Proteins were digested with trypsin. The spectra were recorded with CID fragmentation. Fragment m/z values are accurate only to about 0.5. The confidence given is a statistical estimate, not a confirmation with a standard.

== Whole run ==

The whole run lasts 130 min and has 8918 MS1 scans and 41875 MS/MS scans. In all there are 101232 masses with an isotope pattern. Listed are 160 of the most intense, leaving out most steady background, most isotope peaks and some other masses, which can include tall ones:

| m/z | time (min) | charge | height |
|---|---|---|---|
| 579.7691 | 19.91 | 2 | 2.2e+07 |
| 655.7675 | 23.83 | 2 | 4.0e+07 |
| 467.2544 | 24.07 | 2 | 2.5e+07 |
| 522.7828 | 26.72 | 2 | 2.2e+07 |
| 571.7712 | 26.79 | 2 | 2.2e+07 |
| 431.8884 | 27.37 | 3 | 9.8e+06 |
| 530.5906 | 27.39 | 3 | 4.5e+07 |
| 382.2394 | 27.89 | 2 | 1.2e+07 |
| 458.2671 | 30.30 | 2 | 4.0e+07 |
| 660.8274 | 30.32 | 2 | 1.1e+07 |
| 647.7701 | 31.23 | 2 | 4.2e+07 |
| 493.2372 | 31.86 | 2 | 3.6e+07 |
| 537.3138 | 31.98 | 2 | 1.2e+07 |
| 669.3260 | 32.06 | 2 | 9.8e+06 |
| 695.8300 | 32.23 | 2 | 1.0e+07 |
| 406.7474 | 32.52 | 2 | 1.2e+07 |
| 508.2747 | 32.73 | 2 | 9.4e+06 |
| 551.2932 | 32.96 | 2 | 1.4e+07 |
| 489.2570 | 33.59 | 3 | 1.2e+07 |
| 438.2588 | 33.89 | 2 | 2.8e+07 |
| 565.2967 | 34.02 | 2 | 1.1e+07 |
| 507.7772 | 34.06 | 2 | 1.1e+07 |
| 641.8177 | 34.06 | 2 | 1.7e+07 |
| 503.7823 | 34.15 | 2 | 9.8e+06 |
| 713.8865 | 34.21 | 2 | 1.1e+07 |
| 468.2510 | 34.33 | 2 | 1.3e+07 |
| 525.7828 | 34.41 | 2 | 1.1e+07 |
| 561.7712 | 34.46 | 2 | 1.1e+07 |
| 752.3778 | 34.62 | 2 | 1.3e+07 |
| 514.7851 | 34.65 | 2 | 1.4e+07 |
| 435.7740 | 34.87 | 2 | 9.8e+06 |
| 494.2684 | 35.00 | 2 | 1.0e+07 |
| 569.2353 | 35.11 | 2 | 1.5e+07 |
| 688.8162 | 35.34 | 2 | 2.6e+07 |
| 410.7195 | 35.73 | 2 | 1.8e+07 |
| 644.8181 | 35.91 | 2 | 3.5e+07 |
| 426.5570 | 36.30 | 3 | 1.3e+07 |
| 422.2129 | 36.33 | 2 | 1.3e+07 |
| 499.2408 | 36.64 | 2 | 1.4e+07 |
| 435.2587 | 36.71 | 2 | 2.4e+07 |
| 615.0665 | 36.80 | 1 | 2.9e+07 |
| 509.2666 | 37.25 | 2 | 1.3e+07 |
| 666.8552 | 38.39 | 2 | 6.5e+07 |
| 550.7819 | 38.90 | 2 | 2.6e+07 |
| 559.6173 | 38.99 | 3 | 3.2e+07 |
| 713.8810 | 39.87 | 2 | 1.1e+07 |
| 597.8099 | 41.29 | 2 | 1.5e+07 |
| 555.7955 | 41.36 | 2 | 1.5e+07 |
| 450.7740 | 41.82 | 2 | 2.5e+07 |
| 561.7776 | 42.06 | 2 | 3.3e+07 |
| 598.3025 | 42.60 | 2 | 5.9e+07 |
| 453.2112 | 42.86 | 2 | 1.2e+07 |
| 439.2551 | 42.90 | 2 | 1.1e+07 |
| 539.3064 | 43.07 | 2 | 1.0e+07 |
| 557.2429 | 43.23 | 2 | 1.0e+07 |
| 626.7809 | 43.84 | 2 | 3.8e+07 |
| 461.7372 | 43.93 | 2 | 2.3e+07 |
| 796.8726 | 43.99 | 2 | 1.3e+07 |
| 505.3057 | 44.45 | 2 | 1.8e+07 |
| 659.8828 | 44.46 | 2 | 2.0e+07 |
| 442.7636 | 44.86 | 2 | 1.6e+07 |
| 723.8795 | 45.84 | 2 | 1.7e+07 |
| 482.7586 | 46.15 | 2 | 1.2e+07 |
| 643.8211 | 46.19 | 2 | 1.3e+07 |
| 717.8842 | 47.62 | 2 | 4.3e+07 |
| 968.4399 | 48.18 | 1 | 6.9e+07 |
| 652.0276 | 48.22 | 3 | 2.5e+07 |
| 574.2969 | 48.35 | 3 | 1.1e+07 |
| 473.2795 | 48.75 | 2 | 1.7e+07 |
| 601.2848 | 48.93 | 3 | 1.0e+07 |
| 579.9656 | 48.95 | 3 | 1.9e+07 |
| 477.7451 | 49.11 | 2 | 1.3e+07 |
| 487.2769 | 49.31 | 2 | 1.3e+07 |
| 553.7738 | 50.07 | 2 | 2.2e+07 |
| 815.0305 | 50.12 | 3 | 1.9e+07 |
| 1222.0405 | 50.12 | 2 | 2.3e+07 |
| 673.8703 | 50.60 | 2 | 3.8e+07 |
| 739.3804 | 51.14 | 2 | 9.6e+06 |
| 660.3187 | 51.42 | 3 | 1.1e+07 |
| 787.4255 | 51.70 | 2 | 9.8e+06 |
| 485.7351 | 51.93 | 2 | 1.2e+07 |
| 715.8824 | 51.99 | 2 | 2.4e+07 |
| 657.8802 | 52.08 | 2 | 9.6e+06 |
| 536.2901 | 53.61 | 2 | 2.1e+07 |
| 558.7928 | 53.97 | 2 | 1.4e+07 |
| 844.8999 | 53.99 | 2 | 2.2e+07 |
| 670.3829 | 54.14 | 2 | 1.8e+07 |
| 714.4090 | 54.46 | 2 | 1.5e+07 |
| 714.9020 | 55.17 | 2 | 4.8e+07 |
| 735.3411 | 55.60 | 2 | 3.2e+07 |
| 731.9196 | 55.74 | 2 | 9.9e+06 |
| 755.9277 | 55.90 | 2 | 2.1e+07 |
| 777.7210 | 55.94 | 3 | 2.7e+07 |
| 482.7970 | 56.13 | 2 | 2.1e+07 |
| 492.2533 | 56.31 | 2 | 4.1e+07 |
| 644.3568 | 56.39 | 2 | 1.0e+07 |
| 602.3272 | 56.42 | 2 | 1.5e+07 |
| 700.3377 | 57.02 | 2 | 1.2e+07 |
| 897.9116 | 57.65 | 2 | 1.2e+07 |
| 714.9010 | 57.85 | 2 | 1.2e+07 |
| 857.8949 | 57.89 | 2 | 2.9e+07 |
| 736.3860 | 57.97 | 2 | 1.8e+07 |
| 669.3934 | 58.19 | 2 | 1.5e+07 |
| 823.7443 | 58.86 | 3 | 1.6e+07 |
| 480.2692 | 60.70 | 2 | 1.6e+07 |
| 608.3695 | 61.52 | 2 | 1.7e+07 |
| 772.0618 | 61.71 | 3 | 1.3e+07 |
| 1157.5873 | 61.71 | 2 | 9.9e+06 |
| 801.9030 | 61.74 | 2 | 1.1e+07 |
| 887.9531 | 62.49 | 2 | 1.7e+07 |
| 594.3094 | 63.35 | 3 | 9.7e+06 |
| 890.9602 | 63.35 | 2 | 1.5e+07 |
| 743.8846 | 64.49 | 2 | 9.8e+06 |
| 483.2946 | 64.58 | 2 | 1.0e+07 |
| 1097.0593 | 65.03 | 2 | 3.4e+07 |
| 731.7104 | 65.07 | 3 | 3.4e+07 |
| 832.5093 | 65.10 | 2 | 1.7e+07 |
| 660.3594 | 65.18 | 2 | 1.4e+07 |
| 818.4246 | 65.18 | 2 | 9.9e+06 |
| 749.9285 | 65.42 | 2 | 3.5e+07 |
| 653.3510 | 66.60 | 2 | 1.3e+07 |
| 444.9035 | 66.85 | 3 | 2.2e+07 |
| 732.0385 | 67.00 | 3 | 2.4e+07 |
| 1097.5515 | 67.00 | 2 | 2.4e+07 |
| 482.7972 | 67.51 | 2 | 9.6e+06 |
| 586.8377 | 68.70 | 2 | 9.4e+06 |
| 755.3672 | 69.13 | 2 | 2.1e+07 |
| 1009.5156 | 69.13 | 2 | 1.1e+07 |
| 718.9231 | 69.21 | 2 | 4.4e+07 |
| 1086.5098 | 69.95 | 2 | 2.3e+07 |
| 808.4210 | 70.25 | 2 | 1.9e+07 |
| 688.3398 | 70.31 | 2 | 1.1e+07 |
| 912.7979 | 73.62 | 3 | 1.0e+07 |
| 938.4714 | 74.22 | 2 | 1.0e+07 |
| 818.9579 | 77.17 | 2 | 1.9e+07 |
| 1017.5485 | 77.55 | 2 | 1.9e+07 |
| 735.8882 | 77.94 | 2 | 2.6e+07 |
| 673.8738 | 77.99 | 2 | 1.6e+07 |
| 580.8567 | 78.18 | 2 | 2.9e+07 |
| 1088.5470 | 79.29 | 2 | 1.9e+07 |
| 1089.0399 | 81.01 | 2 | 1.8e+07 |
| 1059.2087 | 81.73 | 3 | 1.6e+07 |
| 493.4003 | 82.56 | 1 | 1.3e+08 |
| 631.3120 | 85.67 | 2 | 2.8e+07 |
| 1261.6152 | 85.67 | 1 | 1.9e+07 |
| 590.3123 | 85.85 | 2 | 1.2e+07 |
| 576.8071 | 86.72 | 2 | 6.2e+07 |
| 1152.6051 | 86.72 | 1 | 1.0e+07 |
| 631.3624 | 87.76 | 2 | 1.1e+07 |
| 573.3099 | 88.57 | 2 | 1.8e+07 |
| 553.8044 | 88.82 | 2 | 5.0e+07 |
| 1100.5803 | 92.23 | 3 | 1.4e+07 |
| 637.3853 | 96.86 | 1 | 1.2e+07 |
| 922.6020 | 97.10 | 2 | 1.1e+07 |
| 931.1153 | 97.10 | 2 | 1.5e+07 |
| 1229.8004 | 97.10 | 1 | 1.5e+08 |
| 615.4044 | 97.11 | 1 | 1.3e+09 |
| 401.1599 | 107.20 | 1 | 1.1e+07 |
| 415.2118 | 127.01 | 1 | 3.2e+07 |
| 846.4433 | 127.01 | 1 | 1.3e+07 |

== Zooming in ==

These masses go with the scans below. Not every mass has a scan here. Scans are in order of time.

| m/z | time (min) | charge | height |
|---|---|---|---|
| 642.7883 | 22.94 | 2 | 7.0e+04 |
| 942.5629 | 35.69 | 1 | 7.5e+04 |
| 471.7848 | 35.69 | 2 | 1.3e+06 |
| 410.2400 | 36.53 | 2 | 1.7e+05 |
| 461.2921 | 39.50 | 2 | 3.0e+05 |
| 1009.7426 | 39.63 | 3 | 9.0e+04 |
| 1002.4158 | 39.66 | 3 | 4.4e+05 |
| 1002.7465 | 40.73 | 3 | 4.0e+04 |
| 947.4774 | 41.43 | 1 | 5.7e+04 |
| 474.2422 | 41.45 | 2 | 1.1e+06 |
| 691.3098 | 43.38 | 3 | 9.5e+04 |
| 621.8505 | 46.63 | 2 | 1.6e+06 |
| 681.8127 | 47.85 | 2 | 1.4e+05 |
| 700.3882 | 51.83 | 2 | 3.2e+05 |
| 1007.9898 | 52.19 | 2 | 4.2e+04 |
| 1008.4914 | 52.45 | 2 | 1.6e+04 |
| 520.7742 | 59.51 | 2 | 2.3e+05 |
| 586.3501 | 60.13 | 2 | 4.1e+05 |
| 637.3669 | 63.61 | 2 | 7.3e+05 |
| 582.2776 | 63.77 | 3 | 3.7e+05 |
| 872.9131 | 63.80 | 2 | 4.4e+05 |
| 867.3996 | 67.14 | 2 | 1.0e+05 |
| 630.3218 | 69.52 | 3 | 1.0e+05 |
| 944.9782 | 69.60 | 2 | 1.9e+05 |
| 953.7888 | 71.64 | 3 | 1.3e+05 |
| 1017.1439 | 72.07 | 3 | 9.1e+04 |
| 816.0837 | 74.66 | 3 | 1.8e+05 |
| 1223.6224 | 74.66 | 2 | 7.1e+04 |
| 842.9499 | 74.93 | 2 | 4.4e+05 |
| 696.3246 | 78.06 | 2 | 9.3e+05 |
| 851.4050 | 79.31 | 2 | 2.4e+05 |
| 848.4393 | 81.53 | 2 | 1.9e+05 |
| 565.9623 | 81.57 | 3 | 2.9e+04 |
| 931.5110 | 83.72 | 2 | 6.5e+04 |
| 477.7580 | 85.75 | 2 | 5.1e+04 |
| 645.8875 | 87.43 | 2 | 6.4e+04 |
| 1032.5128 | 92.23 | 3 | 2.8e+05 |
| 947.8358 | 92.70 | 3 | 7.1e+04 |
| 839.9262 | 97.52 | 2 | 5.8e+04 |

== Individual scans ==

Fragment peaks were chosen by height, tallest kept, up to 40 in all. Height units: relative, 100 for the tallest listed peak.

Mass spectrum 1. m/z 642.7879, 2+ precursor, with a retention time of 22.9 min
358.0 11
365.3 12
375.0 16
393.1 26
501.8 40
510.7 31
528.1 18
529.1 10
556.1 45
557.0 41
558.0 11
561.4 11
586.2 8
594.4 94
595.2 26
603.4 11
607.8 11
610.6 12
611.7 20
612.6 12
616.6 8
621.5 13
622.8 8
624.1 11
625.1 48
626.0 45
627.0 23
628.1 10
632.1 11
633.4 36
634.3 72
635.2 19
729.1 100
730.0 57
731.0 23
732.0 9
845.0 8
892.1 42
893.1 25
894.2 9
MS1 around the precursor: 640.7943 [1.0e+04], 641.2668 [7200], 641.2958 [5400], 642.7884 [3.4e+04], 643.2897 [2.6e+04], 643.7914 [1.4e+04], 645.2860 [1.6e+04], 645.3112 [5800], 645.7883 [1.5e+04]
Match: YTQYPC[+57.0215]NPNK
Confidence: very high, 99%
Explained peaks: 729.1 [y6], 730.0 [y6 isotope], 556.1 [b4], 892.1 [y7], 633.4 [parent-H2O(2+)], 510.7 [y8(2+)], 393.1 [b3], 893.1 [y7 isotope], 528.1 [a4], 375.0 [b3-H2O], 365.3 [y6(2+) or a3], 632.1 [y5], 358.0 [y3]

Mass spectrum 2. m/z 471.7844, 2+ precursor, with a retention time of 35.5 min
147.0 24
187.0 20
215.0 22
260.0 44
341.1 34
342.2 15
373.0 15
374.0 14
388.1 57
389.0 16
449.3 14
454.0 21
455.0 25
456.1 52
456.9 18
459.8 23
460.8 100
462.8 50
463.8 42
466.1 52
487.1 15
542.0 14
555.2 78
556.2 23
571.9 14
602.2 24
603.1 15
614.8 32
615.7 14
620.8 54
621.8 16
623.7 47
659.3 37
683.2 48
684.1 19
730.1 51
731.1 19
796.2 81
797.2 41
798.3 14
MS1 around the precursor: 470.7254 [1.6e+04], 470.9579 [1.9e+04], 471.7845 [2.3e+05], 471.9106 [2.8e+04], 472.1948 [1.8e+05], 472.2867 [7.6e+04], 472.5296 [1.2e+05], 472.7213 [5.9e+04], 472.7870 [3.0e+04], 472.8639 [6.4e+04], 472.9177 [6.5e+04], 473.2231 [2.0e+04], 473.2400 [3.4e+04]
Match: KVIDVQIQ
Confidence: high, 95%
Explained peaks: 796.2 [b7], 555.2 [b5], 388.1 [y3], 456.1 [b4], 462.8 [parent-H2O(2+)], 683.2 [b6], 260.0 [y2], 797.2 [b7 isotope], 341.1 [b3], 602.2 [y5], 147.0 [y1], 556.2 [b5 isotope], 684.1 [b6 isotope], 456.9 [b4 isotope], 389.0 [y3 isotope], 487.1 [y4]

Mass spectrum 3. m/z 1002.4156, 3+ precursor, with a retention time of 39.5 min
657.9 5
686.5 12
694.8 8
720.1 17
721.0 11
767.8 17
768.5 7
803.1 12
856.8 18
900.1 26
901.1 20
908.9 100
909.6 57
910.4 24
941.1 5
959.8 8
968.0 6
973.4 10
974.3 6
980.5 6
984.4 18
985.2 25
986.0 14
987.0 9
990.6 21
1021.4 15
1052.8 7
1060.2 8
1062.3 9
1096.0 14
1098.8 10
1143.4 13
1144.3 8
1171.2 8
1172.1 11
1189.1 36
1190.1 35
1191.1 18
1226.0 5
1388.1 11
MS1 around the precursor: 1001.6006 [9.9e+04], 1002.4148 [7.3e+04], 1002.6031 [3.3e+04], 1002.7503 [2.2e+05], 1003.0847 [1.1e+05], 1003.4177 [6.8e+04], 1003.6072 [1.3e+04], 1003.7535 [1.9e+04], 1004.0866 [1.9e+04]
Match: YGSETGGYGSTEPGQYGSETGGYGSTEGNR
Confidence: high, 90%
Explained peaks: 908.9 [y18(2+)], 1189.1 [b12], 767.8 [y15(2+)], 720.1 [y7], 1096.0 [y22(2+)], 1143.4 [b23(2+)], 686.5 [y14(2+)], 1172.1 [b24(2+)], 973.4 [y19(2+)], 1062.3 [b22(2+)], 1060.2 [b11], 1052.8 [b22-H2O(2+)], 657.9 [y13(2+)], 941.1 [b10-H2O]

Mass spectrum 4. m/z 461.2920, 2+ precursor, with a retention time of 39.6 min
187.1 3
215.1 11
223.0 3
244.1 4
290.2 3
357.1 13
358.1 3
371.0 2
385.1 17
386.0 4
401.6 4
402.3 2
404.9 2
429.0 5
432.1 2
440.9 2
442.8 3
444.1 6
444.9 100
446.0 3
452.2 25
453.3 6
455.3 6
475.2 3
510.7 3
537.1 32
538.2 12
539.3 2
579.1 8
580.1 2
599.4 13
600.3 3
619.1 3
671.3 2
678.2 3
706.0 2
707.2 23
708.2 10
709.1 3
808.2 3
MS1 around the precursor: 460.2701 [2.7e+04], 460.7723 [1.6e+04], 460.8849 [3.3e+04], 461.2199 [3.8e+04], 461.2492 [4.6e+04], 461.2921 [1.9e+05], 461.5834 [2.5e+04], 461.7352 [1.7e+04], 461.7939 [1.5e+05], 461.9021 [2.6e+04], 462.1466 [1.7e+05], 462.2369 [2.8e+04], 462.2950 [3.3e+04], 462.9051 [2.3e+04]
Match: ITGIPPVPK
Confidence: very high, 98%
Explained peaks: 537.1 [y5], 452.2 [parent-H2O(2+)], 707.2 [y7], 385.1 [b4], 357.1 [a4], 538.2 [y5 isotope], 215.1 [b2], 708.2 [y7 isotope], 579.1 [b6], 386.0 [b4 isotope], 187.1 [a2], 678.2 [b7], 808.2 [y8], 580.1 [b6 isotope]

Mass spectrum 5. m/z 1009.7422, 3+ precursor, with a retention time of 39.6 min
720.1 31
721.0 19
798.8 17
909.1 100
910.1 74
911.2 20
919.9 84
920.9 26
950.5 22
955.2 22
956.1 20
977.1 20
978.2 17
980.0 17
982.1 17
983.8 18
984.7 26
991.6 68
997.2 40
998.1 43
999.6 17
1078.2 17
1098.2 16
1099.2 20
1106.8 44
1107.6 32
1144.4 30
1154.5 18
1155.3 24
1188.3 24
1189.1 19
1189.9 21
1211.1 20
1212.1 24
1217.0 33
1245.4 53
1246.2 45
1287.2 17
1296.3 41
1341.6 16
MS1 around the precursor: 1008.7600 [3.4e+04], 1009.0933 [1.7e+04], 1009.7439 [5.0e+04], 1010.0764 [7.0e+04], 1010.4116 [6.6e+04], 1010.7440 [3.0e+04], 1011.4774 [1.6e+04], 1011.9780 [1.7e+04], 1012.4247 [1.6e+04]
Match: YGSETGGYGSTEPGQYGSETGGYGSTEGNR + a sodium ion in place of a proton (+21.982 Da) (site open)
Confidence: low, 40%
Explained peaks: 919.9 [y18(2+)], 1245.4 [y25(2+)], 1106.8 [y22(2+)], 1296.3 [y26(2+)], 997.2 [y10], 1217.0 [y24(2+)], 720.1 [y7], 984.7 [y19(2+)], 1188.3 [y23(2+)], 721.0 [y7 isotope], 1154.5 [b23(2+)], 1078.2 [y21(2+)], 1098.2 [y11], 1341.6 [b27(2+)]

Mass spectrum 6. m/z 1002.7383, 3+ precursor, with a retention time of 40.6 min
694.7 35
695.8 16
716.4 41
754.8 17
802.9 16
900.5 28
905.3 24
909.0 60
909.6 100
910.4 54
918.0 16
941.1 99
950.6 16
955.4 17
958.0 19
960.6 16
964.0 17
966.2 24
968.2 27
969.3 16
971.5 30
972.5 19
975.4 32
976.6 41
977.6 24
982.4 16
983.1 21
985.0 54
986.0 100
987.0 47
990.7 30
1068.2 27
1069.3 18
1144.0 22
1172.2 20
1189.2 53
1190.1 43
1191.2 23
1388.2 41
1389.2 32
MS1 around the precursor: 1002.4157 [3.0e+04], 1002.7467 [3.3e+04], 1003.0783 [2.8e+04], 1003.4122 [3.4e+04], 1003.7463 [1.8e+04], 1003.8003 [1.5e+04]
Match: not identified

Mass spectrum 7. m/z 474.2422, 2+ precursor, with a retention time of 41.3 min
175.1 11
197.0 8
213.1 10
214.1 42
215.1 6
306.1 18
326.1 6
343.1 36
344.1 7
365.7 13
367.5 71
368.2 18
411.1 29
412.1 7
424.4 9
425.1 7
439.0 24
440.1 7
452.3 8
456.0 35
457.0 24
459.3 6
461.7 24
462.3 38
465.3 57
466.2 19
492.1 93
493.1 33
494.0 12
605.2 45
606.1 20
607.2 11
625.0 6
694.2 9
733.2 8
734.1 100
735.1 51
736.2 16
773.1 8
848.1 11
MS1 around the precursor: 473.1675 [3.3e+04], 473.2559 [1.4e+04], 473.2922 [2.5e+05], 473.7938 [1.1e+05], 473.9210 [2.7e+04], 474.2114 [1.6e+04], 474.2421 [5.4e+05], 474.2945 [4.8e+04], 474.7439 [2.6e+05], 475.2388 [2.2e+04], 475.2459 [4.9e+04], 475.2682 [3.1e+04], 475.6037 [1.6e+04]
Match: VNEIWMR
Confidence: very high, 99%
Explained peaks: 734.1 [y5], 492.1 [y3], 367.5 [y5(2+)], 465.3 [parent-H2O(2+)], 735.1 [y5 isotope], 605.2 [y4], 214.1 [b2], 343.1 [b3], 456.0 [b4], 493.1 [y3 isotope], 439.0 [b4-NH3], 606.1 [y4 isotope], 306.1 [y2], 848.1 [y6], 175.1 [y1], 424.4 [y6(2+)], 773.1 [b6], 197.0 [b2-NH3], 440.1 [b4-NH3 isotope], 326.1 [b3-NH3], 625.0 [b5-NH3]

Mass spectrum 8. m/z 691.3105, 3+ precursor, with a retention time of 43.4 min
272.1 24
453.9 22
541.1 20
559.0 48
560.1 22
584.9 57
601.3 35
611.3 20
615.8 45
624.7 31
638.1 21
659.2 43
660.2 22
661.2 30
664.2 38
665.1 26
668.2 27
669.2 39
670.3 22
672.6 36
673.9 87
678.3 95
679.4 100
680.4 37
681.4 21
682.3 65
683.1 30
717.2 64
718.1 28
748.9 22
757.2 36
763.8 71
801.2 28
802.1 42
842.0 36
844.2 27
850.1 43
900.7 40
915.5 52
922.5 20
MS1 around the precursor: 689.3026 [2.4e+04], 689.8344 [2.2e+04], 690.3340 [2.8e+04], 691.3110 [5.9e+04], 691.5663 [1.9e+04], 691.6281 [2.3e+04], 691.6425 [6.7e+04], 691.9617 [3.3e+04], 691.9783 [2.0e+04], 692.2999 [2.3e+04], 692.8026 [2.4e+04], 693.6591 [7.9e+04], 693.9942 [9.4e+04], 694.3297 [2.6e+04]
Match: SHPGGPSASEFDWGTGETPR
Confidence: high, 90%
Explained peaks: 678.3 [b13(2+)], 717.2 [y7], 900.7 [b18(2+)], 757.2 [b15(2+)], 718.1 [y7 isotope], 272.1 [y2]

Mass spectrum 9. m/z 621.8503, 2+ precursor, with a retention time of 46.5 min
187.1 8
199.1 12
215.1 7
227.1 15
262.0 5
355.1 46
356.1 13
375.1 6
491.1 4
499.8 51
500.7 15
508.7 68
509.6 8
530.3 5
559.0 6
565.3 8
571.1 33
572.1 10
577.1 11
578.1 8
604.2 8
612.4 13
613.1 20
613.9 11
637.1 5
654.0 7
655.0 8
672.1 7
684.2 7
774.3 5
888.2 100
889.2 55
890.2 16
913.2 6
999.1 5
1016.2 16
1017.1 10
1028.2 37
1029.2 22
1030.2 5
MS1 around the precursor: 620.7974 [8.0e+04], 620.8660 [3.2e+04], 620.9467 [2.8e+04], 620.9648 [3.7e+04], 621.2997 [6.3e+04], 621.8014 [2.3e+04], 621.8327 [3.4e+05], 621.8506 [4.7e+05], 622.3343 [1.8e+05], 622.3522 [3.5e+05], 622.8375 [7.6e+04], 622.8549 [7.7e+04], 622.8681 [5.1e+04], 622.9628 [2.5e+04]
Match: LLQIEGRNGSR
Confidence: very low, 25%
Explained peaks: 888.2 [y8], 508.7 [y9(2+)], 889.2 [y8 isotope], 499.8 [y9-H2O(2+)], 355.1 [b3], 1016.2 [y9], 227.1 [b2], 356.1 [b3 isotope], 199.1 [a2], 1017.1 [y9 isotope], 565.3 [y10(2+)], 637.1 [b6-NH3], 262.0 [y2], 491.1 [b9(2+)]

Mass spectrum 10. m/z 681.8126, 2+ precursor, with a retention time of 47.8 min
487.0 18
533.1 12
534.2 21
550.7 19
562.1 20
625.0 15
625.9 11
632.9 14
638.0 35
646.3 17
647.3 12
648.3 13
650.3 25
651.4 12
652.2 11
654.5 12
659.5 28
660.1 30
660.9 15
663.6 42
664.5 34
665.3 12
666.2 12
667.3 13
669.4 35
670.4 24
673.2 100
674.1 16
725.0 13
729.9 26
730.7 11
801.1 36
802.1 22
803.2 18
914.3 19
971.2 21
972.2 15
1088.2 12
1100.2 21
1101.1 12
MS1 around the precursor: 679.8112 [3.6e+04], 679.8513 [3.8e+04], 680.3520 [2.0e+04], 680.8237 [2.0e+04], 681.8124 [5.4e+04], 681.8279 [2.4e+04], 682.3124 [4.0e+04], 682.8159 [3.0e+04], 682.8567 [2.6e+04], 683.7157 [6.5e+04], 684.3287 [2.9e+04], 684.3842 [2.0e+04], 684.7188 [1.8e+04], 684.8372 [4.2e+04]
Match: VYEGLYC[+57.0215]MATR
Confidence: high, 90%
Close rivals: VYEGLFC[+57.0215]MSTR [very low, 10%]
The evidence is split between these peptides.
Explained peaks for the first candidate: 801.1 [y6], 638.0 [y5], 802.1 [y6 isotope], 971.2 [y8], 1100.2 [y9], 562.1 [b5], 550.7 [y9(2+)], 914.3 [y7], 972.2 [y8 isotope], 725.0 [b6], 1101.1 [y9 isotope]

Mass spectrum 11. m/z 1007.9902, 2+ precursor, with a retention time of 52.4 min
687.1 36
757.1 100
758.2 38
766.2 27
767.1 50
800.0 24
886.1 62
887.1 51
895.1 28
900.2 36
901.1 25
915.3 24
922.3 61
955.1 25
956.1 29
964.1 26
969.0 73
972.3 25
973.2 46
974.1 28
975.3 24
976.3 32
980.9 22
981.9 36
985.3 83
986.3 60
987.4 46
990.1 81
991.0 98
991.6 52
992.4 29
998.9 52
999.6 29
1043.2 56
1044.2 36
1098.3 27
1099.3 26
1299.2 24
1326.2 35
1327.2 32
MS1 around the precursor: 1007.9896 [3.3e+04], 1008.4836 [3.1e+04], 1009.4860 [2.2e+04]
Match: QGPGTFEAEIVEPAEAGGQK
Confidence: moderate, 70%
Explained peaks: 757.1 [y8], 985.3 [y10], 886.1 [y9], 986.3 [y10 isotope], 998.9 [parent-H2O(2+)], 758.2 [y8 isotope], 900.2 [b9-NH3], 1098.3 [y11], 901.1 [b9-NH3 isotope], 915.3 [y18(2+)]

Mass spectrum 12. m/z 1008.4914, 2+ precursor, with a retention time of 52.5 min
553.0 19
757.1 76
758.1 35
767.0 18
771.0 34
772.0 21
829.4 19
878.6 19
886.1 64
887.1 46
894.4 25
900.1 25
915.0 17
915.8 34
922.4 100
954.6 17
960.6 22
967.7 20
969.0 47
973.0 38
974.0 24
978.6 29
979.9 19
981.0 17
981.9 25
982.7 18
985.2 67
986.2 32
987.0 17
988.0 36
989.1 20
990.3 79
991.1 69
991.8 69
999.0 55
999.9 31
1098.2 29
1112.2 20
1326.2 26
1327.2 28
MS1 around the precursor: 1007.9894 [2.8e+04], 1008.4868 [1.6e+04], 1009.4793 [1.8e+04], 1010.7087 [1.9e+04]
Match: QGPGTFEAEIVEPAEAGGQK selected as M+1
Confidence: moderate, 65%
Explained peaks: 757.1 [y8], 985.2 [y10], 886.1 [y9], 999.0 [parent-H2O(2+)], 887.1 [y9 isotope], 758.1 [y8 isotope], 771.0 [b8-NH3], 986.2 [y10 isotope], 1098.2 [y11], 900.1 [b9-NH3], 772.0 [b8-NH3 isotope], 1112.2 [b11-NH3], 829.4 [y16-H2O(2+)]

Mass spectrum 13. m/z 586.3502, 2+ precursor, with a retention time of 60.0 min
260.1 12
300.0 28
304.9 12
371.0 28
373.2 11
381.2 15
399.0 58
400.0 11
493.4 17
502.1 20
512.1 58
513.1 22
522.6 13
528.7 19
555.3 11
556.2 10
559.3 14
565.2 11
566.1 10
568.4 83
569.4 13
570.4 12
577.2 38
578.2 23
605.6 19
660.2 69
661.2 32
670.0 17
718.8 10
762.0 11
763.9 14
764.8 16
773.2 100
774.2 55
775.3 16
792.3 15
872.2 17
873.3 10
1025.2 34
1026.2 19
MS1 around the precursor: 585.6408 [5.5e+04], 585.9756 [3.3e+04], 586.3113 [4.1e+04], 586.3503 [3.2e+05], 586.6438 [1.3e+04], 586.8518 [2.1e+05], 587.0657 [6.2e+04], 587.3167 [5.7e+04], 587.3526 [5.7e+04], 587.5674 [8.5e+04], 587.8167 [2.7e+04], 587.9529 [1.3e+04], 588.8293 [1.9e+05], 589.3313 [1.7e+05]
Match: ADLVLASEIIK
Confidence: very high, 99%
Explained peaks: 773.2 [y7], 660.2 [y6], 512.1 [b5], 399.0 [b4], 774.2 [y7 isotope], 577.2 [parent-H2O(2+)], 1025.2 [b10], 661.2 [y6 isotope], 371.0 [a4], 300.0 [b3], 513.1 [b5 isotope], 502.1 [y4], 1026.2 [b10 isotope], 872.2 [y8], 670.0 [b7], 493.4 [y9(2+)], 381.2 [b4-H2O], 260.1 [y2], 400.0 [b4 isotope], 565.2 [b6-H2O], 373.2 [y3], 873.3 [y8 isotope]

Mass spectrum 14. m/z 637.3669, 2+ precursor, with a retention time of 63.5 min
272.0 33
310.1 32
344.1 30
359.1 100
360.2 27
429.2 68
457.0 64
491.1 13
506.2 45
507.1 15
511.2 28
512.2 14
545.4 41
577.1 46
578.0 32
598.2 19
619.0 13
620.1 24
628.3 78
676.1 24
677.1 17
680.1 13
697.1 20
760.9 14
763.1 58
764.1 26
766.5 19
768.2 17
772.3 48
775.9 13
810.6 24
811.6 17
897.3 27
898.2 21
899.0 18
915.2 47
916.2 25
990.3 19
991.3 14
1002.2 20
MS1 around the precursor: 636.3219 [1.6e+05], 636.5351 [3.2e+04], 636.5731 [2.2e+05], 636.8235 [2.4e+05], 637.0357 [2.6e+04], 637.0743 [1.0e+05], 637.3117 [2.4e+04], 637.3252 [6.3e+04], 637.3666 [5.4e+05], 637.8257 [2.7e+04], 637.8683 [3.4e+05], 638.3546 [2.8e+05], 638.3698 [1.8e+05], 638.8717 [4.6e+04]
Match: ALVNLSVAFSPR
Confidence: very high, 99%
Explained peaks: 359.1 [y3], 628.3 [parent-H2O(2+)], 763.1 [y7], 915.2 [b9], 577.1 [y5], 506.2 [y4], 545.4 [y10(2+)], 272.0 [y2], 511.2 [b5], 897.3 [b9-H2O], 360.2 [y3 isotope], 764.1 [y7 isotope], 916.2 [b9 isotope], 676.1 [y6], 1002.2 [b10], 697.1 [b7], 598.2 [b6], 990.3 [y9], 768.2 [b8], 507.1 [y4 isotope], 991.3 [y9 isotope], 680.1 [b7-NH3]

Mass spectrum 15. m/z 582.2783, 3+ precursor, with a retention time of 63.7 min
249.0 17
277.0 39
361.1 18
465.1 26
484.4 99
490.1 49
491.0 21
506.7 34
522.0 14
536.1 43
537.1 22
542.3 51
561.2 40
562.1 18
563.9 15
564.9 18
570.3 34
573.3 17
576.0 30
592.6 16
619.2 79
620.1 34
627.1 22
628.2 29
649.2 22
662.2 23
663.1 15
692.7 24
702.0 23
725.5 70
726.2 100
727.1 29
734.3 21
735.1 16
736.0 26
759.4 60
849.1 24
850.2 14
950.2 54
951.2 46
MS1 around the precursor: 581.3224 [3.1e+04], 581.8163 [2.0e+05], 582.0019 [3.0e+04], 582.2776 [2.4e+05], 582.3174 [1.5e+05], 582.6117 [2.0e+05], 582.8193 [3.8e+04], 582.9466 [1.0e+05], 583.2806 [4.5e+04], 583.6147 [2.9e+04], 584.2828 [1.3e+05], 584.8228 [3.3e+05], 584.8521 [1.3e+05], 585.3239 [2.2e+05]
Match: FEPEQAFYATAESVR
Confidence: very high, 99%
Explained peaks: 619.2 [b11-H2O(2+)], 542.3 [b9(2+)], 490.1 [y4], 561.2 [y5], 277.0 [b2], 506.7 [b8(2+)], 628.2 [b11(2+)], 692.7 [b12(2+)], 849.1 [b7], 662.2 [y6], 491.0 [y4 isotope], 361.1 [y3], 562.1 [y5 isotope], 249.0 [a2], 592.6 [b10(2+)], 735.1 [y13(2+)], 850.2 [b7 isotope], 522.0 [y9(2+)]

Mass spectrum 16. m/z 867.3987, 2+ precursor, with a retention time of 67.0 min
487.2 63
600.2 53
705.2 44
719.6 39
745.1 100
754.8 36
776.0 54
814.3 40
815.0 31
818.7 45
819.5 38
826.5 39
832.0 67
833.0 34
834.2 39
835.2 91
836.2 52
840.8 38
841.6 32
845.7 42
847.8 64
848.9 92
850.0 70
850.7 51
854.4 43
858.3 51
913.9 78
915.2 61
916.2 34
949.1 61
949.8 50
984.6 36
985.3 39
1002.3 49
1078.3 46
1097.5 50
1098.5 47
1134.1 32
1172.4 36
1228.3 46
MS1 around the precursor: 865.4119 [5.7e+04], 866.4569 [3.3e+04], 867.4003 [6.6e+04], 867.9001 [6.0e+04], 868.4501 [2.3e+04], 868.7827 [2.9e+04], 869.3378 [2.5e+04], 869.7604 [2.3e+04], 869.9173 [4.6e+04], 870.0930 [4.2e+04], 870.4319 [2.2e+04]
Match: TM[+15.9949]EMM[+15.9949]YTDVIQALR
Confidence: low, 50%
Close rivals: TMEM[+15.9949]M[+15.9949]YTDVIQALR [very low, 25%]; TM[+15.9949]EM[+15.9949]MYTDVIQALR [very low, 15%]
Localization is not certain.
Explained peaks for the first candidate: 487.2 [y4], 915.2 [y8], 600.2 [y5], 858.3 [parent-H2O(2+)], 1078.3 [y9], 814.3 [y7], 916.2 [y8 isotope]

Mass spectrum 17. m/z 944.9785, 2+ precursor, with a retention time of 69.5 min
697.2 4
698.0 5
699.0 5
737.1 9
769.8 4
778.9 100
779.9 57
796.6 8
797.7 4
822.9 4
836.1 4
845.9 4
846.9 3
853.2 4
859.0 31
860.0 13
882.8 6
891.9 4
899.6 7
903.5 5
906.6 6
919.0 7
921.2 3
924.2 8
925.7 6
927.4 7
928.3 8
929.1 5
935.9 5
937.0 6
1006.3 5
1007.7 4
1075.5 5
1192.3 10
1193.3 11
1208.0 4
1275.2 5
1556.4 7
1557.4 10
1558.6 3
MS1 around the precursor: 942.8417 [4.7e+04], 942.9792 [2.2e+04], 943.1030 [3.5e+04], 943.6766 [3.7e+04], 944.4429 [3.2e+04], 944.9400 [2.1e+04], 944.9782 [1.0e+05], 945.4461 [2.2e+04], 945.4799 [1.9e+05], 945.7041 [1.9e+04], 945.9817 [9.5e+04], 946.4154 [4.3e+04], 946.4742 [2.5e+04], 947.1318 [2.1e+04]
Match: TAC[+57.0215]PPGIADGLVSNFEIK
Confidence: high, 90%
Explained peaks: 778.9 [y15(2+)], 859.0 [y16(2+)], 1192.3 [y11], 737.1 [y6], 1006.3 [y9], 836.1 [y7], 697.2 [b7]

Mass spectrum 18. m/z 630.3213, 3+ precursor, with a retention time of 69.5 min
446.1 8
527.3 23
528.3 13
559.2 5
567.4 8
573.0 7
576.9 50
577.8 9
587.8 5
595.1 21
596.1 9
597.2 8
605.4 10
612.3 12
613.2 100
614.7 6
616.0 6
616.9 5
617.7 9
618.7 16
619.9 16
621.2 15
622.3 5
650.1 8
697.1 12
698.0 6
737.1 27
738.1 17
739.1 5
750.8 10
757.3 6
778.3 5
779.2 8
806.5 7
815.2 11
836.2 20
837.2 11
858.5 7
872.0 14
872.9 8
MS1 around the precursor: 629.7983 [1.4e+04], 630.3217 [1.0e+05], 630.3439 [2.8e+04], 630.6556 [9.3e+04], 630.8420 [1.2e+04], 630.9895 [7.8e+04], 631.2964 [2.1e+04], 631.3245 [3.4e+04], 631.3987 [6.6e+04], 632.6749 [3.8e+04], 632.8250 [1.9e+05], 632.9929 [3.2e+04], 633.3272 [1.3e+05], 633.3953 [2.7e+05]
Same neutral mass as scan 17, at another charge and at about the same time. Shared peaks include that scan's b7, y6, y7 and y15(2+).
Match: TAC[+57.0215]PPGIADGLVSNFEIK
Confidence: high, 90%
Explained peaks: 576.9 [b12(2+)], 737.1 [y6], 527.3 [b11(2+) or b5], 836.2 [y7], 872.0 [b17(2+)], 697.1 [b7], 815.2 [b16(2+)], 837.2 [y7 isotope], 750.8 [b15(2+)], 779.2 [y15(2+)], 650.1 [y5], 698.0 [b7 isotope]

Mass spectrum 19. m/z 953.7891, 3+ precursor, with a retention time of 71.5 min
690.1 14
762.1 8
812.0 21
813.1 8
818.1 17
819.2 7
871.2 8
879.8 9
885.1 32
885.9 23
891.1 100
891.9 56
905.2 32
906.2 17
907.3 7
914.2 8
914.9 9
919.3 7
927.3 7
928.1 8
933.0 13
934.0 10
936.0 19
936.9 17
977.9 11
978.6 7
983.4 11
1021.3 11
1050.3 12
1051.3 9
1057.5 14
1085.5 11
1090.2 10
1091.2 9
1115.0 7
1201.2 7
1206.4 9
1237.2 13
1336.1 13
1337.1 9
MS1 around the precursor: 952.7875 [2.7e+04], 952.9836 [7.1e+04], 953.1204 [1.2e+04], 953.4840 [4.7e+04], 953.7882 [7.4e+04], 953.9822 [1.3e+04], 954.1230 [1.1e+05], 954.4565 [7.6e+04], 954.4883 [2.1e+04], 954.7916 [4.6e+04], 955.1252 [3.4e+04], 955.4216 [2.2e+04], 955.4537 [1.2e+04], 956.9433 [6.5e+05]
Match: TSPYGQIFRPDNFVFGQSGAGNN[+0.9840]WAK
Confidence: low, 45%
Close rivals: TSPYGQIFRPDNFVFGQSGAGN[+0.9840]NWAK [low, 40%]
Localization is not certain.
Explained peaks for the first candidate: 891.1 [y24(3+)], 905.2 [y9], 885.1 [b15(2+)], 906.2 [y9 isotope], 818.1 [y8], 690.1 [y6], 1237.2 [y12], 1336.1 [y24(2+)], 1050.3 [b9], 1021.3 [b18(2+)], 977.9 [b17(2+)], 1085.5 [b20(2+)], 983.4 [y18(2+)], 1090.2 [y11], 1051.3 [b9 isotope], 1206.4 [y22(2+)], 1091.2 [y11 isotope], 762.1 [b13(2+)], 819.2 [y8 isotope]

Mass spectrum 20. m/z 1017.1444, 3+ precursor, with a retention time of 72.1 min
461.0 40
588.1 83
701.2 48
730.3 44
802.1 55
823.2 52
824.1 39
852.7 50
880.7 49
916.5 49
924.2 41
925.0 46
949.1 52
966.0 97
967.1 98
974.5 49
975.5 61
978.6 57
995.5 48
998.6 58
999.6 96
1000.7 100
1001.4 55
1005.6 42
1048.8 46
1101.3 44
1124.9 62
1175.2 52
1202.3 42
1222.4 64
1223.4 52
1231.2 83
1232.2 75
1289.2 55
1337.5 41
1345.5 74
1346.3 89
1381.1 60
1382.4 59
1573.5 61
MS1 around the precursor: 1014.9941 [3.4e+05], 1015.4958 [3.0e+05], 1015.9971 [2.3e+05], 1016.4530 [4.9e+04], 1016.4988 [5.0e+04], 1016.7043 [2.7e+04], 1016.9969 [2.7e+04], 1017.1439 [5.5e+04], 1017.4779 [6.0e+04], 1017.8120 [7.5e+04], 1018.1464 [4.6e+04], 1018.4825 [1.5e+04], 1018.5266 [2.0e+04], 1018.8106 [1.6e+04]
Match: M[+15.9949]VAHGPSFC[+57.0215]DITWGAGGSTADLTLDIANR
Confidence: high, 90%
Explained peaks: 1346.3 [y13], 588.1 [y5], 1231.2 [b11 or b24(2+)], 1345.5 [b26(2+)], 1381.1 [b27(2+)], 802.1 [y7], 1175.2 [b23(2+)], 852.7 [b16(2+)], 974.5 [b19(2+)], 880.7 [b17(2+)], 701.2 [y6], 1101.3 [y10], 1202.3 [y11], 924.2 [b18(2+)]

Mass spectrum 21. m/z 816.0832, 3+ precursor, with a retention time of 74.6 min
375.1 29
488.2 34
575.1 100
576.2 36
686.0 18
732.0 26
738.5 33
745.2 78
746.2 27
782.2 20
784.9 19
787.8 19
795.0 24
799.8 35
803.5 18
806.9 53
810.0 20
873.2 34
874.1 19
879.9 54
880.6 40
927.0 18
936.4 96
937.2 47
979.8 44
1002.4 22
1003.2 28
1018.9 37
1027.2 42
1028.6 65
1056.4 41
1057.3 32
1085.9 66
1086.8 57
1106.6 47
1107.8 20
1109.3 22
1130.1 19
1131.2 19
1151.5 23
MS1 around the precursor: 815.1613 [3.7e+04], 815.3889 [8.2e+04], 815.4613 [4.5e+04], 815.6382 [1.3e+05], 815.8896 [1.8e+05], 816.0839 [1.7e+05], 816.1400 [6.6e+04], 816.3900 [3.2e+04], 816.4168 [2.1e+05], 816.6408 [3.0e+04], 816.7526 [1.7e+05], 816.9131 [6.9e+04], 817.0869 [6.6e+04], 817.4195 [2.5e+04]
Match: VLGEQFGVEAVEGEEQGISLVEK
Confidence: high, 90%
Explained peaks: 575.1 [y5], 936.4 [b18(2+)], 745.2 [y7], 1085.9 [b21(2+)], 879.9 [b17(2+)], 979.8 [b19(2+)], 576.2 [y5 isotope], 873.2 [y8], 488.2 [y4], 375.1 [y3], 746.2 [y7 isotope], 1002.4 [y9], 810.0 [parent-H2O(3+)], 1131.2 [y10], 874.1 [y8 isotope], 787.8 [b15(2+)]

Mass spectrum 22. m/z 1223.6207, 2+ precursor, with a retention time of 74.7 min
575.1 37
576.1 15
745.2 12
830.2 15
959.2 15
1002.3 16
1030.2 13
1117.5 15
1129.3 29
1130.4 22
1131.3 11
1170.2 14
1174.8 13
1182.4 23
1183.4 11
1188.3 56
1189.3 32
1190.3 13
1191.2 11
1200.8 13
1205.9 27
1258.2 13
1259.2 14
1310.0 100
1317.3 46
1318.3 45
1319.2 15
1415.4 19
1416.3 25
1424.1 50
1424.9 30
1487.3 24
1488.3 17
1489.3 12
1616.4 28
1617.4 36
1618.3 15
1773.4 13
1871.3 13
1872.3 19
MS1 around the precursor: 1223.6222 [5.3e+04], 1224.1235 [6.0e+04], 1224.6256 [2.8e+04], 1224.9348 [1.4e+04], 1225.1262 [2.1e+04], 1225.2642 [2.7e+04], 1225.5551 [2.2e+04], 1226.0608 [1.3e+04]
The same neutral mass as scan 21, at another charge and at about the same time. Recurring here: scan 21's y5, y7 and y9.
Match: VLGEQFGVEAVEGEEQGISLVEK
Confidence: high, 90%
Explained peaks: 1188.3 [y11], 1317.3 [y12], 1318.3 [y12 isotope], 575.1 [y5], 1189.3 [y11 isotope], 1129.3 [b11], 1616.4 [y15], 1416.3 [y13], 1487.3 [y14], 1130.4 [b11 isotope], 1488.3 [y14 isotope], 1002.3 [y9], 830.2 [b8], 959.2 [b9], 1117.5 [y21(2+)], 576.1 [y5 isotope], 1030.2 [b10], 1258.2 [b12], 745.2 [y7]

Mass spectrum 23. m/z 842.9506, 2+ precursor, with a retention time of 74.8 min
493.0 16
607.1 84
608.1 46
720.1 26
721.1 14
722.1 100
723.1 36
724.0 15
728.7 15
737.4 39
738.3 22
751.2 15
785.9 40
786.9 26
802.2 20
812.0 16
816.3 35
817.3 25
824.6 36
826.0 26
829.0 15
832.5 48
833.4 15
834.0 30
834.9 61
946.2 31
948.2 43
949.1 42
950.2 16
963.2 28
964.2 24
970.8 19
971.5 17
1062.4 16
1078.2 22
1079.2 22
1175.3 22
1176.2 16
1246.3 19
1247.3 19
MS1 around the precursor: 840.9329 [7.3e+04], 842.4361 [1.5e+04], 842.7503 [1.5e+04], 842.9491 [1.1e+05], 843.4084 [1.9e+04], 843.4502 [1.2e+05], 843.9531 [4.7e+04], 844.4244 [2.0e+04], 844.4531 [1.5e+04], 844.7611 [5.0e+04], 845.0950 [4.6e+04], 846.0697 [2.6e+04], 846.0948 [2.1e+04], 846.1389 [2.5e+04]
Match: NPNLANLLIDPEFSK
Confidence: high, 90%
Explained peaks: 722.1 [y6], 607.1 [y5], 948.2 [y8], 785.9 [y14(2+)], 737.4 [y13(2+) or b7], 723.1 [y6 isotope], 834.0 [parent-H2O(2+)], 963.2 [b9], 720.1 [b7-NH3], 1078.2 [b10], 1175.3 [y10 or b11], 1246.3 [y11], 1247.3 [y11 isotope], 493.0 [b5-NH3], 721.1 [b7-NH3 isotope]

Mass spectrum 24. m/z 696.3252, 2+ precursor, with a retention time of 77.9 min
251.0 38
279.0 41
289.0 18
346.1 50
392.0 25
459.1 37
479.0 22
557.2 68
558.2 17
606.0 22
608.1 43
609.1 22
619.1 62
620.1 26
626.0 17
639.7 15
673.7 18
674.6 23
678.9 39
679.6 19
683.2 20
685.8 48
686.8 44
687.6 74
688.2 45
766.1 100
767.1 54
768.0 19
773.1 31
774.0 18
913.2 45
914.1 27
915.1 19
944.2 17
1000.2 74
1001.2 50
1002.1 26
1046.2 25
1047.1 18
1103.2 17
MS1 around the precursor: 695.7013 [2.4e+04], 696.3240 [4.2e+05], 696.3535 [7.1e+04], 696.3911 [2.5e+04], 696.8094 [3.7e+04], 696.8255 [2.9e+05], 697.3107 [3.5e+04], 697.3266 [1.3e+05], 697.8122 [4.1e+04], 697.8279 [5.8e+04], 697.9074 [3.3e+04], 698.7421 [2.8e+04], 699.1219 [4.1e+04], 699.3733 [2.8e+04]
Match: DYLSFFC[+57.0215]LGNR
Confidence: very high, 99%
Explained peaks: 766.1 [y6], 1000.2 [y8], 557.2 [y9(2+)], 619.1 [y5], 767.1 [y6 isotope], 346.1 [y3], 1001.2 [y8 isotope], 913.2 [y7], 608.1 [b5-H2O], 279.0 [b2], 251.0 [a2], 459.1 [y4], 773.1 [b6], 914.1 [y7 isotope], 620.1 [y5 isotope], 1046.2 [b8], 392.0 [b3], 609.1 [b5-H2O isotope], 479.0 [b4], 774.0 [b6 isotope], 1047.1 [b8 isotope], 289.0 [y2], 1103.2 [b9], 626.0 [b5]

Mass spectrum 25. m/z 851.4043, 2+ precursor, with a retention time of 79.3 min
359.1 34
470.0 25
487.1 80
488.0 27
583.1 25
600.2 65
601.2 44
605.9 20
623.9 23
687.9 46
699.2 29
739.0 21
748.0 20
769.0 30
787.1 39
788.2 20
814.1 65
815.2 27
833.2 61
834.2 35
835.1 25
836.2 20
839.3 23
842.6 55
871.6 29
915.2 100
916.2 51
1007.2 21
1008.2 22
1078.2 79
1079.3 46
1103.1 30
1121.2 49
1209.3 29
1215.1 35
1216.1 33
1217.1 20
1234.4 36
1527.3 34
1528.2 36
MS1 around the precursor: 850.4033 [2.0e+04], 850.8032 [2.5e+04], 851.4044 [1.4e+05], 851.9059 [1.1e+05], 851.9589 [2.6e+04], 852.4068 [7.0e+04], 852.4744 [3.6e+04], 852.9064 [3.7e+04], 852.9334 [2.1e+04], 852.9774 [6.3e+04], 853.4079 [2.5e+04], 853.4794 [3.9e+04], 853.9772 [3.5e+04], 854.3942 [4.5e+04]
Match: TMEMMYTDVIQALR
Confidence: very high, 99%
Explained peaks: 915.2 [y8], 487.1 [y4], 1078.2 [y9], 600.2 [y5], 814.1 [y7], 916.2 [y8 isotope], 1079.3 [y9 isotope], 787.1 [b6], 1528.2 [b13 isotope], 1215.1 [b10], 359.1 [y3], 1527.3 [b13], 1216.1 [b10 isotope], 769.0 [b6-H2O], 1209.3 [y10], 699.2 [y6], 488.0 [y4 isotope], 815.2 [y7 isotope], 583.1 [y5-NH3], 470.0 [y4-NH3], 623.9 [b5], 788.2 [b6 isotope], 605.9 [b5-H2O]

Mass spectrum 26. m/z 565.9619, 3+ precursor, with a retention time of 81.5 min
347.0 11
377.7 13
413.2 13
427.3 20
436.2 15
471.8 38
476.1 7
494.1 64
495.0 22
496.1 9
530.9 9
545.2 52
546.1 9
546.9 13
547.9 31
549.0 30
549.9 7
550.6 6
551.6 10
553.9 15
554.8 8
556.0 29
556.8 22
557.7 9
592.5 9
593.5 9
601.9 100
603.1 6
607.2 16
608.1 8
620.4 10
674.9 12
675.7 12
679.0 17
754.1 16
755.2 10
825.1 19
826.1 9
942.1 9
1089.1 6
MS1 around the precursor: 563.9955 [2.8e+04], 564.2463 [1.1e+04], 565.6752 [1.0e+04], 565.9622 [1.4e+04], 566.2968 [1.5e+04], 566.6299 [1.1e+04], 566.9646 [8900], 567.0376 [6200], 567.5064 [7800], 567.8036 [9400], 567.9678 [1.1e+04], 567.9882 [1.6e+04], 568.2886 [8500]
Match: QSVELNSIAFLFDGR
Confidence: high, 90%
Explained peaks: 601.9 [b11(2+)], 494.1 [y4], 545.2 [b10(2+)], 471.8 [b9(2+)], 495.0 [y4 isotope], 427.3 [b8-H2O(2+)], 825.1 [y7], 754.1 [y6], 607.2 [y5], 436.2 [b8(2+)], 377.7 [y6(2+)], 413.2 [y7(2+)], 675.7 [b12(2+)], 347.0 [y3], 755.2 [y6 isotope], 826.1 [y7 isotope], 608.1 [y5 isotope], 476.1 [y4-H2O]

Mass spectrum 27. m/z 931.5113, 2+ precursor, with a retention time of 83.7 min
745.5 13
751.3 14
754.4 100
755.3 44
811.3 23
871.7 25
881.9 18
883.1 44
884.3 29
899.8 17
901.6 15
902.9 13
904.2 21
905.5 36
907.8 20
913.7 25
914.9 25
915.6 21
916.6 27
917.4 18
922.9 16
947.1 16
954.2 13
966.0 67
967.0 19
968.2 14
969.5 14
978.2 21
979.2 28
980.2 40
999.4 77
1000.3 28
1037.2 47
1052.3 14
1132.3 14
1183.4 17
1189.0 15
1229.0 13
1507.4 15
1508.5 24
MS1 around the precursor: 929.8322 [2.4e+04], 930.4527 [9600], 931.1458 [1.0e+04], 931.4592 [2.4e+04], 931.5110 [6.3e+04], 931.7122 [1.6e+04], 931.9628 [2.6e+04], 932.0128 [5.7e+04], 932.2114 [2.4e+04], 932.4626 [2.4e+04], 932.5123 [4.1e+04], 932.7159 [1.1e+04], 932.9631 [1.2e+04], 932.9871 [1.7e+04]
Match: [+42.0106]-AQIPNLDNAPINLASIR
Confidence: low, 45%
Close rivals: [+42.0106]-AQIPNLDNAPINLASLR [low, 45%]
The sequence fits with Ile and with Leu.
Explained peaks for the first candidate: 754.4 [y14(2+)], 883.1 [y8], 884.3 [y8 isotope], 979.2 [b9], 1183.4 [y11], 1507.4 [y14], 954.2 [y9]

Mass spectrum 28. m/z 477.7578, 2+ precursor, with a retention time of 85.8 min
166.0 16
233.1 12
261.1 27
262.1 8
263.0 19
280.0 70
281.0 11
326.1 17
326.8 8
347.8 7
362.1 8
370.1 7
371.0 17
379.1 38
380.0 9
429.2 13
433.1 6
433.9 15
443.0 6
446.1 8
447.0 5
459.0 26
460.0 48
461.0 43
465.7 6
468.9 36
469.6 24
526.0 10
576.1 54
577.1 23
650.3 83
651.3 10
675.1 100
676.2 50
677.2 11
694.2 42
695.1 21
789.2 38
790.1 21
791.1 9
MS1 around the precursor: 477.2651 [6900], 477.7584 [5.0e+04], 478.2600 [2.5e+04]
Match: IFPAFVNF
Confidence: very high, 99%
Explained peaks: 675.1 [b6], 280.0 [y2], 576.1 [b5], 676.2 [b6 isotope], 694.2 [y6], 379.1 [y3], 789.2 [b7], 468.9 [parent-H2O(2+)], 261.1 [b2], 577.1 [b5 isotope], 695.1 [y6 isotope], 790.1 [b7 isotope], 263.0 [y2-NH3], 166.0 [y1], 429.2 [b4], 233.1 [a2], 526.0 [y4], 380.0 [y3 isotope], 362.1 [y3-NH3]

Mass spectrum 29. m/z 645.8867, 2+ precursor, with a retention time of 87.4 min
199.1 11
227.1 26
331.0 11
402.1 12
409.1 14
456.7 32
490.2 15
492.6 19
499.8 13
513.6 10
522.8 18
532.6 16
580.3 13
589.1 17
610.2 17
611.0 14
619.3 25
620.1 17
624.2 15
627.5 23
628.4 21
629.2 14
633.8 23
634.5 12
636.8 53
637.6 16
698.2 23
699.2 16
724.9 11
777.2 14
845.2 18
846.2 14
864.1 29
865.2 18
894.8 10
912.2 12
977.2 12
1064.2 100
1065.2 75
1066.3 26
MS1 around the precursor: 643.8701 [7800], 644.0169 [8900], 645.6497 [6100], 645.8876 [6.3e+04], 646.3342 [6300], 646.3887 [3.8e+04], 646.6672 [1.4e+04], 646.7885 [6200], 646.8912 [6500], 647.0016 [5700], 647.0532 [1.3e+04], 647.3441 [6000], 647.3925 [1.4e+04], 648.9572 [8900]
Match: IISLSDFLALAK
Confidence: very high, 99%
Explained peaks: 1064.2 [y10], 1065.2 [y10 isotope], 636.8 [parent-H2O(2+)], 864.1 [y8], 227.1 [b2], 865.2 [y8 isotope], 589.1 [y11(2+)], 532.6 [y10(2+)], 409.1 [b4-H2O], 777.2 [y7], 402.1 [y4], 977.2 [y9], 199.1 [a2], 331.0 [y3]

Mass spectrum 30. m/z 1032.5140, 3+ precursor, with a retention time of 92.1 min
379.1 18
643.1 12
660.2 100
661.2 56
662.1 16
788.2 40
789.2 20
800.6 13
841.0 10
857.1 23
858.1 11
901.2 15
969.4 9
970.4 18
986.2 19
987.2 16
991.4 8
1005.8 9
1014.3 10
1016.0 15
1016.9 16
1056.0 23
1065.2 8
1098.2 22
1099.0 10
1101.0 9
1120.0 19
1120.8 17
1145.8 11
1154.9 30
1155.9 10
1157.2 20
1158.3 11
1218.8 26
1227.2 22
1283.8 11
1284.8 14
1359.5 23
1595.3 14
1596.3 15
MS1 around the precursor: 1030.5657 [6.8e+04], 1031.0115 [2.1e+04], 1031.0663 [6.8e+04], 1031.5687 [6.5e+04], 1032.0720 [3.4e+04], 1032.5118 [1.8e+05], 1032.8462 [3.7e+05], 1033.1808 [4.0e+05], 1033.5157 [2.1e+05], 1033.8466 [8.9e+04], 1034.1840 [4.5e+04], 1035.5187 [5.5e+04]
Match: DSDLVLDVEGNPLEVGSEYYIQPAIGFR
Confidence: high, 90%
Explained peaks: 660.2 [y6], 661.2 [y6 isotope], 788.2 [y7], 1154.9 [b21(2+)], 1359.5 [b25(2+)], 857.1 [b8], 1227.2 [y10 or y22(2+)], 1098.2 [b20(2+)], 789.2 [y7 isotope], 1157.2 [b11], 1120.0 [y20(2+)], 986.2 [b9], 970.4 [y17(2+)], 379.1 [y3], 987.2 [b9 isotope], 901.2 [y8], 800.6 [y14(2+)], 643.1 [b6], 1283.8 [y23(2+)], 1158.3 [b11 isotope], 858.1 [b8 isotope]

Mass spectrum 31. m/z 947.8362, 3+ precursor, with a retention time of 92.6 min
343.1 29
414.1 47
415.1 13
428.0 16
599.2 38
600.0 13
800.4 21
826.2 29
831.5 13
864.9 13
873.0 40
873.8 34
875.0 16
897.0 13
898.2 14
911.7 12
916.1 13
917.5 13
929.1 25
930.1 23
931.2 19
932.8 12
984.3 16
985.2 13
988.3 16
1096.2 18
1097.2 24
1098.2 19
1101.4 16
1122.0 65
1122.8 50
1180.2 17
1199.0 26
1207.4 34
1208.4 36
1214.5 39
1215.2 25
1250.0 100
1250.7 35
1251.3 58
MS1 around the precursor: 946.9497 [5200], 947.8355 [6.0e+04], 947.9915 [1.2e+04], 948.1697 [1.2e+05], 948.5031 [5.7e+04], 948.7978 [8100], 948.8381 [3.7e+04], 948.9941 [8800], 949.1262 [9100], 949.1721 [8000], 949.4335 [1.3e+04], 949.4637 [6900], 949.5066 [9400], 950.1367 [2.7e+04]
Match: ANIEPSLVQEVFFGNVLSANLGQAPAR
Confidence: high, 90%
Explained peaks: 1250.0 [b24(2+)], 1122.0 [b21(2+)], 414.1 [y4], 873.0 [b16(2+)], 1214.5 [b23(2+)], 599.2 [y6], 1207.4 [y23(2+)], 826.2 [y8], 343.1 [y3], 1097.2 [y11], 1098.2 [y11 isotope], 1180.2 [b11], 984.3 [y10], 428.0 [b4], 831.5 [y16(2+)], 600.0 [y6 isotope], 415.1 [y4 isotope]

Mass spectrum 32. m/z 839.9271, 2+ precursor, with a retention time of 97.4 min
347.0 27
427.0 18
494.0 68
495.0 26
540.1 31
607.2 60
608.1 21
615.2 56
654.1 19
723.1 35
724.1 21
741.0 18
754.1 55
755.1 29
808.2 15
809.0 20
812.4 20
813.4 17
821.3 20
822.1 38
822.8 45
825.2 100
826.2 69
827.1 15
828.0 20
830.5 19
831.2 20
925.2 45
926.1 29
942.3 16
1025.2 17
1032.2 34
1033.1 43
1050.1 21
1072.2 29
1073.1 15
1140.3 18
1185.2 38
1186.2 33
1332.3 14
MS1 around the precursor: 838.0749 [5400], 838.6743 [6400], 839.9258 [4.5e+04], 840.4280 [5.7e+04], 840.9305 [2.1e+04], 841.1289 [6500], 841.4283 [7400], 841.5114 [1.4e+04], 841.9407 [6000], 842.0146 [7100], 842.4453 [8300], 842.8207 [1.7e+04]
Compared with scan 26, this peptide measures about 17.02 Da lighter. Shared peaks include scan 26's y3, y4, y5, y6 and y7.
Match: [-17.0265]-QSVELNSIAFLFDGR
Confidence: very high, 99%
Explained peaks: 825.2 [y7], 494.0 [y4], 607.2 [y5], 754.1 [y6], 925.2 [b9], 1185.2 [b11], 723.1 [b7-H2O], 1186.2 [b11 isotope], 540.1 [b5], 926.1 [b9 isotope], 1072.2 [b10], 755.1 [y6 isotope], 347.0 [y3], 495.0 [y4 isotope], 608.1 [y5 isotope], 654.1 [b6], 830.5 [parent-H2O(2+)], 427.0 [b4], 741.0 [b7 or y13(2+)], 1025.2 [y9], 1073.1 [b10 isotope], 808.2 [y7-NH3], 1332.3 [b12]

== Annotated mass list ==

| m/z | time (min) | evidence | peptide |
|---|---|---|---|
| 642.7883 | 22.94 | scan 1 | YTQYPC[+57.0215]NPNK |
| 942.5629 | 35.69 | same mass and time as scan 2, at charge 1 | KVIDVQIQ |
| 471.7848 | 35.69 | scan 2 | KVIDVQIQ |
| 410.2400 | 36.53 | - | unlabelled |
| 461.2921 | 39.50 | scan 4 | ITGIPPVPK |
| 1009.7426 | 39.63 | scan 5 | YGSETGGYGSTEPGQYGSETGGYGSTEGNR and a sodium ion in place of a proton (+21.982 Da), position not fixed by the fragments (only a guess) |
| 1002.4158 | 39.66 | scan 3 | YGSETGGYGSTEPGQYGSETGGYGSTEGNR |
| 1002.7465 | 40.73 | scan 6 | unlabelled |
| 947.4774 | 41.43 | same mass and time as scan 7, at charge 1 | VNEIWMR |
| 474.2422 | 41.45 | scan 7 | VNEIWMR |
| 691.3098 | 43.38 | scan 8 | SHPGGPSASEFDWGTGETPR |
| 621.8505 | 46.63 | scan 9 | LLQIEGRNGSR (only a guess) |
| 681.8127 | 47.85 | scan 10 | VYEGLYC[+57.0215]MATR |
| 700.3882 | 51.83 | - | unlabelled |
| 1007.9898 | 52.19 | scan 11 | QGPGTFEAEIVEPAEAGGQK (uncertain) |
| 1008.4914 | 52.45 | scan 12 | QGPGTFEAEIVEPAEAGGQK selected as M+1 (uncertain) |
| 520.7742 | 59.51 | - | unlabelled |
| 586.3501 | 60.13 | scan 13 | ADLVLASEIIK |
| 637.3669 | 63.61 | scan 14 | ALVNLSVAFSPR |
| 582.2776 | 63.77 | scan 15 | FEPEQAFYATAESVR |
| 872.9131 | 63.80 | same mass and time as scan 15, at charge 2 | FEPEQAFYATAESVR |
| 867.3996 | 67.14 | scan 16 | TM[+15.9949]EMM[+15.9949]YTDVIQALR (site uncertain) |
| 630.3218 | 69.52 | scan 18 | TAC[+57.0215]PPGIADGLVSNFEIK |
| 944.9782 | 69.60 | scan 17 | TAC[+57.0215]PPGIADGLVSNFEIK |
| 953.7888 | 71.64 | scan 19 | TSPYGQIFRPDNFVFGQSGAGNN[+0.9840]WAK (site uncertain) |
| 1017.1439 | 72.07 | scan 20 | M[+15.9949]VAHGPSFC[+57.0215]DITWGAGGSTADLTLDIANR |
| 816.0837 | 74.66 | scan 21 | VLGEQFGVEAVEGEEQGISLVEK |
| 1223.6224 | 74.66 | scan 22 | VLGEQFGVEAVEGEEQGISLVEK |
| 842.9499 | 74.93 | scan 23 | NPNLANLLIDPEFSK |
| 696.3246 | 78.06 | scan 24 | DYLSFFC[+57.0215]LGNR |
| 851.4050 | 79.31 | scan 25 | TMEMMYTDVIQALR |
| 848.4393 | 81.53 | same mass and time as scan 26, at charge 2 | QSVELNSIAFLFDGR |
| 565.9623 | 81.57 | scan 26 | QSVELNSIAFLFDGR |
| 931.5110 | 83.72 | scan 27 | [+42.0106]-AQIPNLDNAPINLASIR (I or L uncertain) |
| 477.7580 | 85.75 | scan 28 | IFPAFVNF |
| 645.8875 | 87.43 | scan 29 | IISLSDFLALAK |
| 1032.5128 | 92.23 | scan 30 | DSDLVLDVEGNPLEVGSEYYIQPAIGFR |
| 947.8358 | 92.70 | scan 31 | ANIEPSLVQEVFFGNVLSANLGQAPAR |
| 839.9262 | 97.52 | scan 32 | [-17.0265]-QSVELNSIAFLFDGR |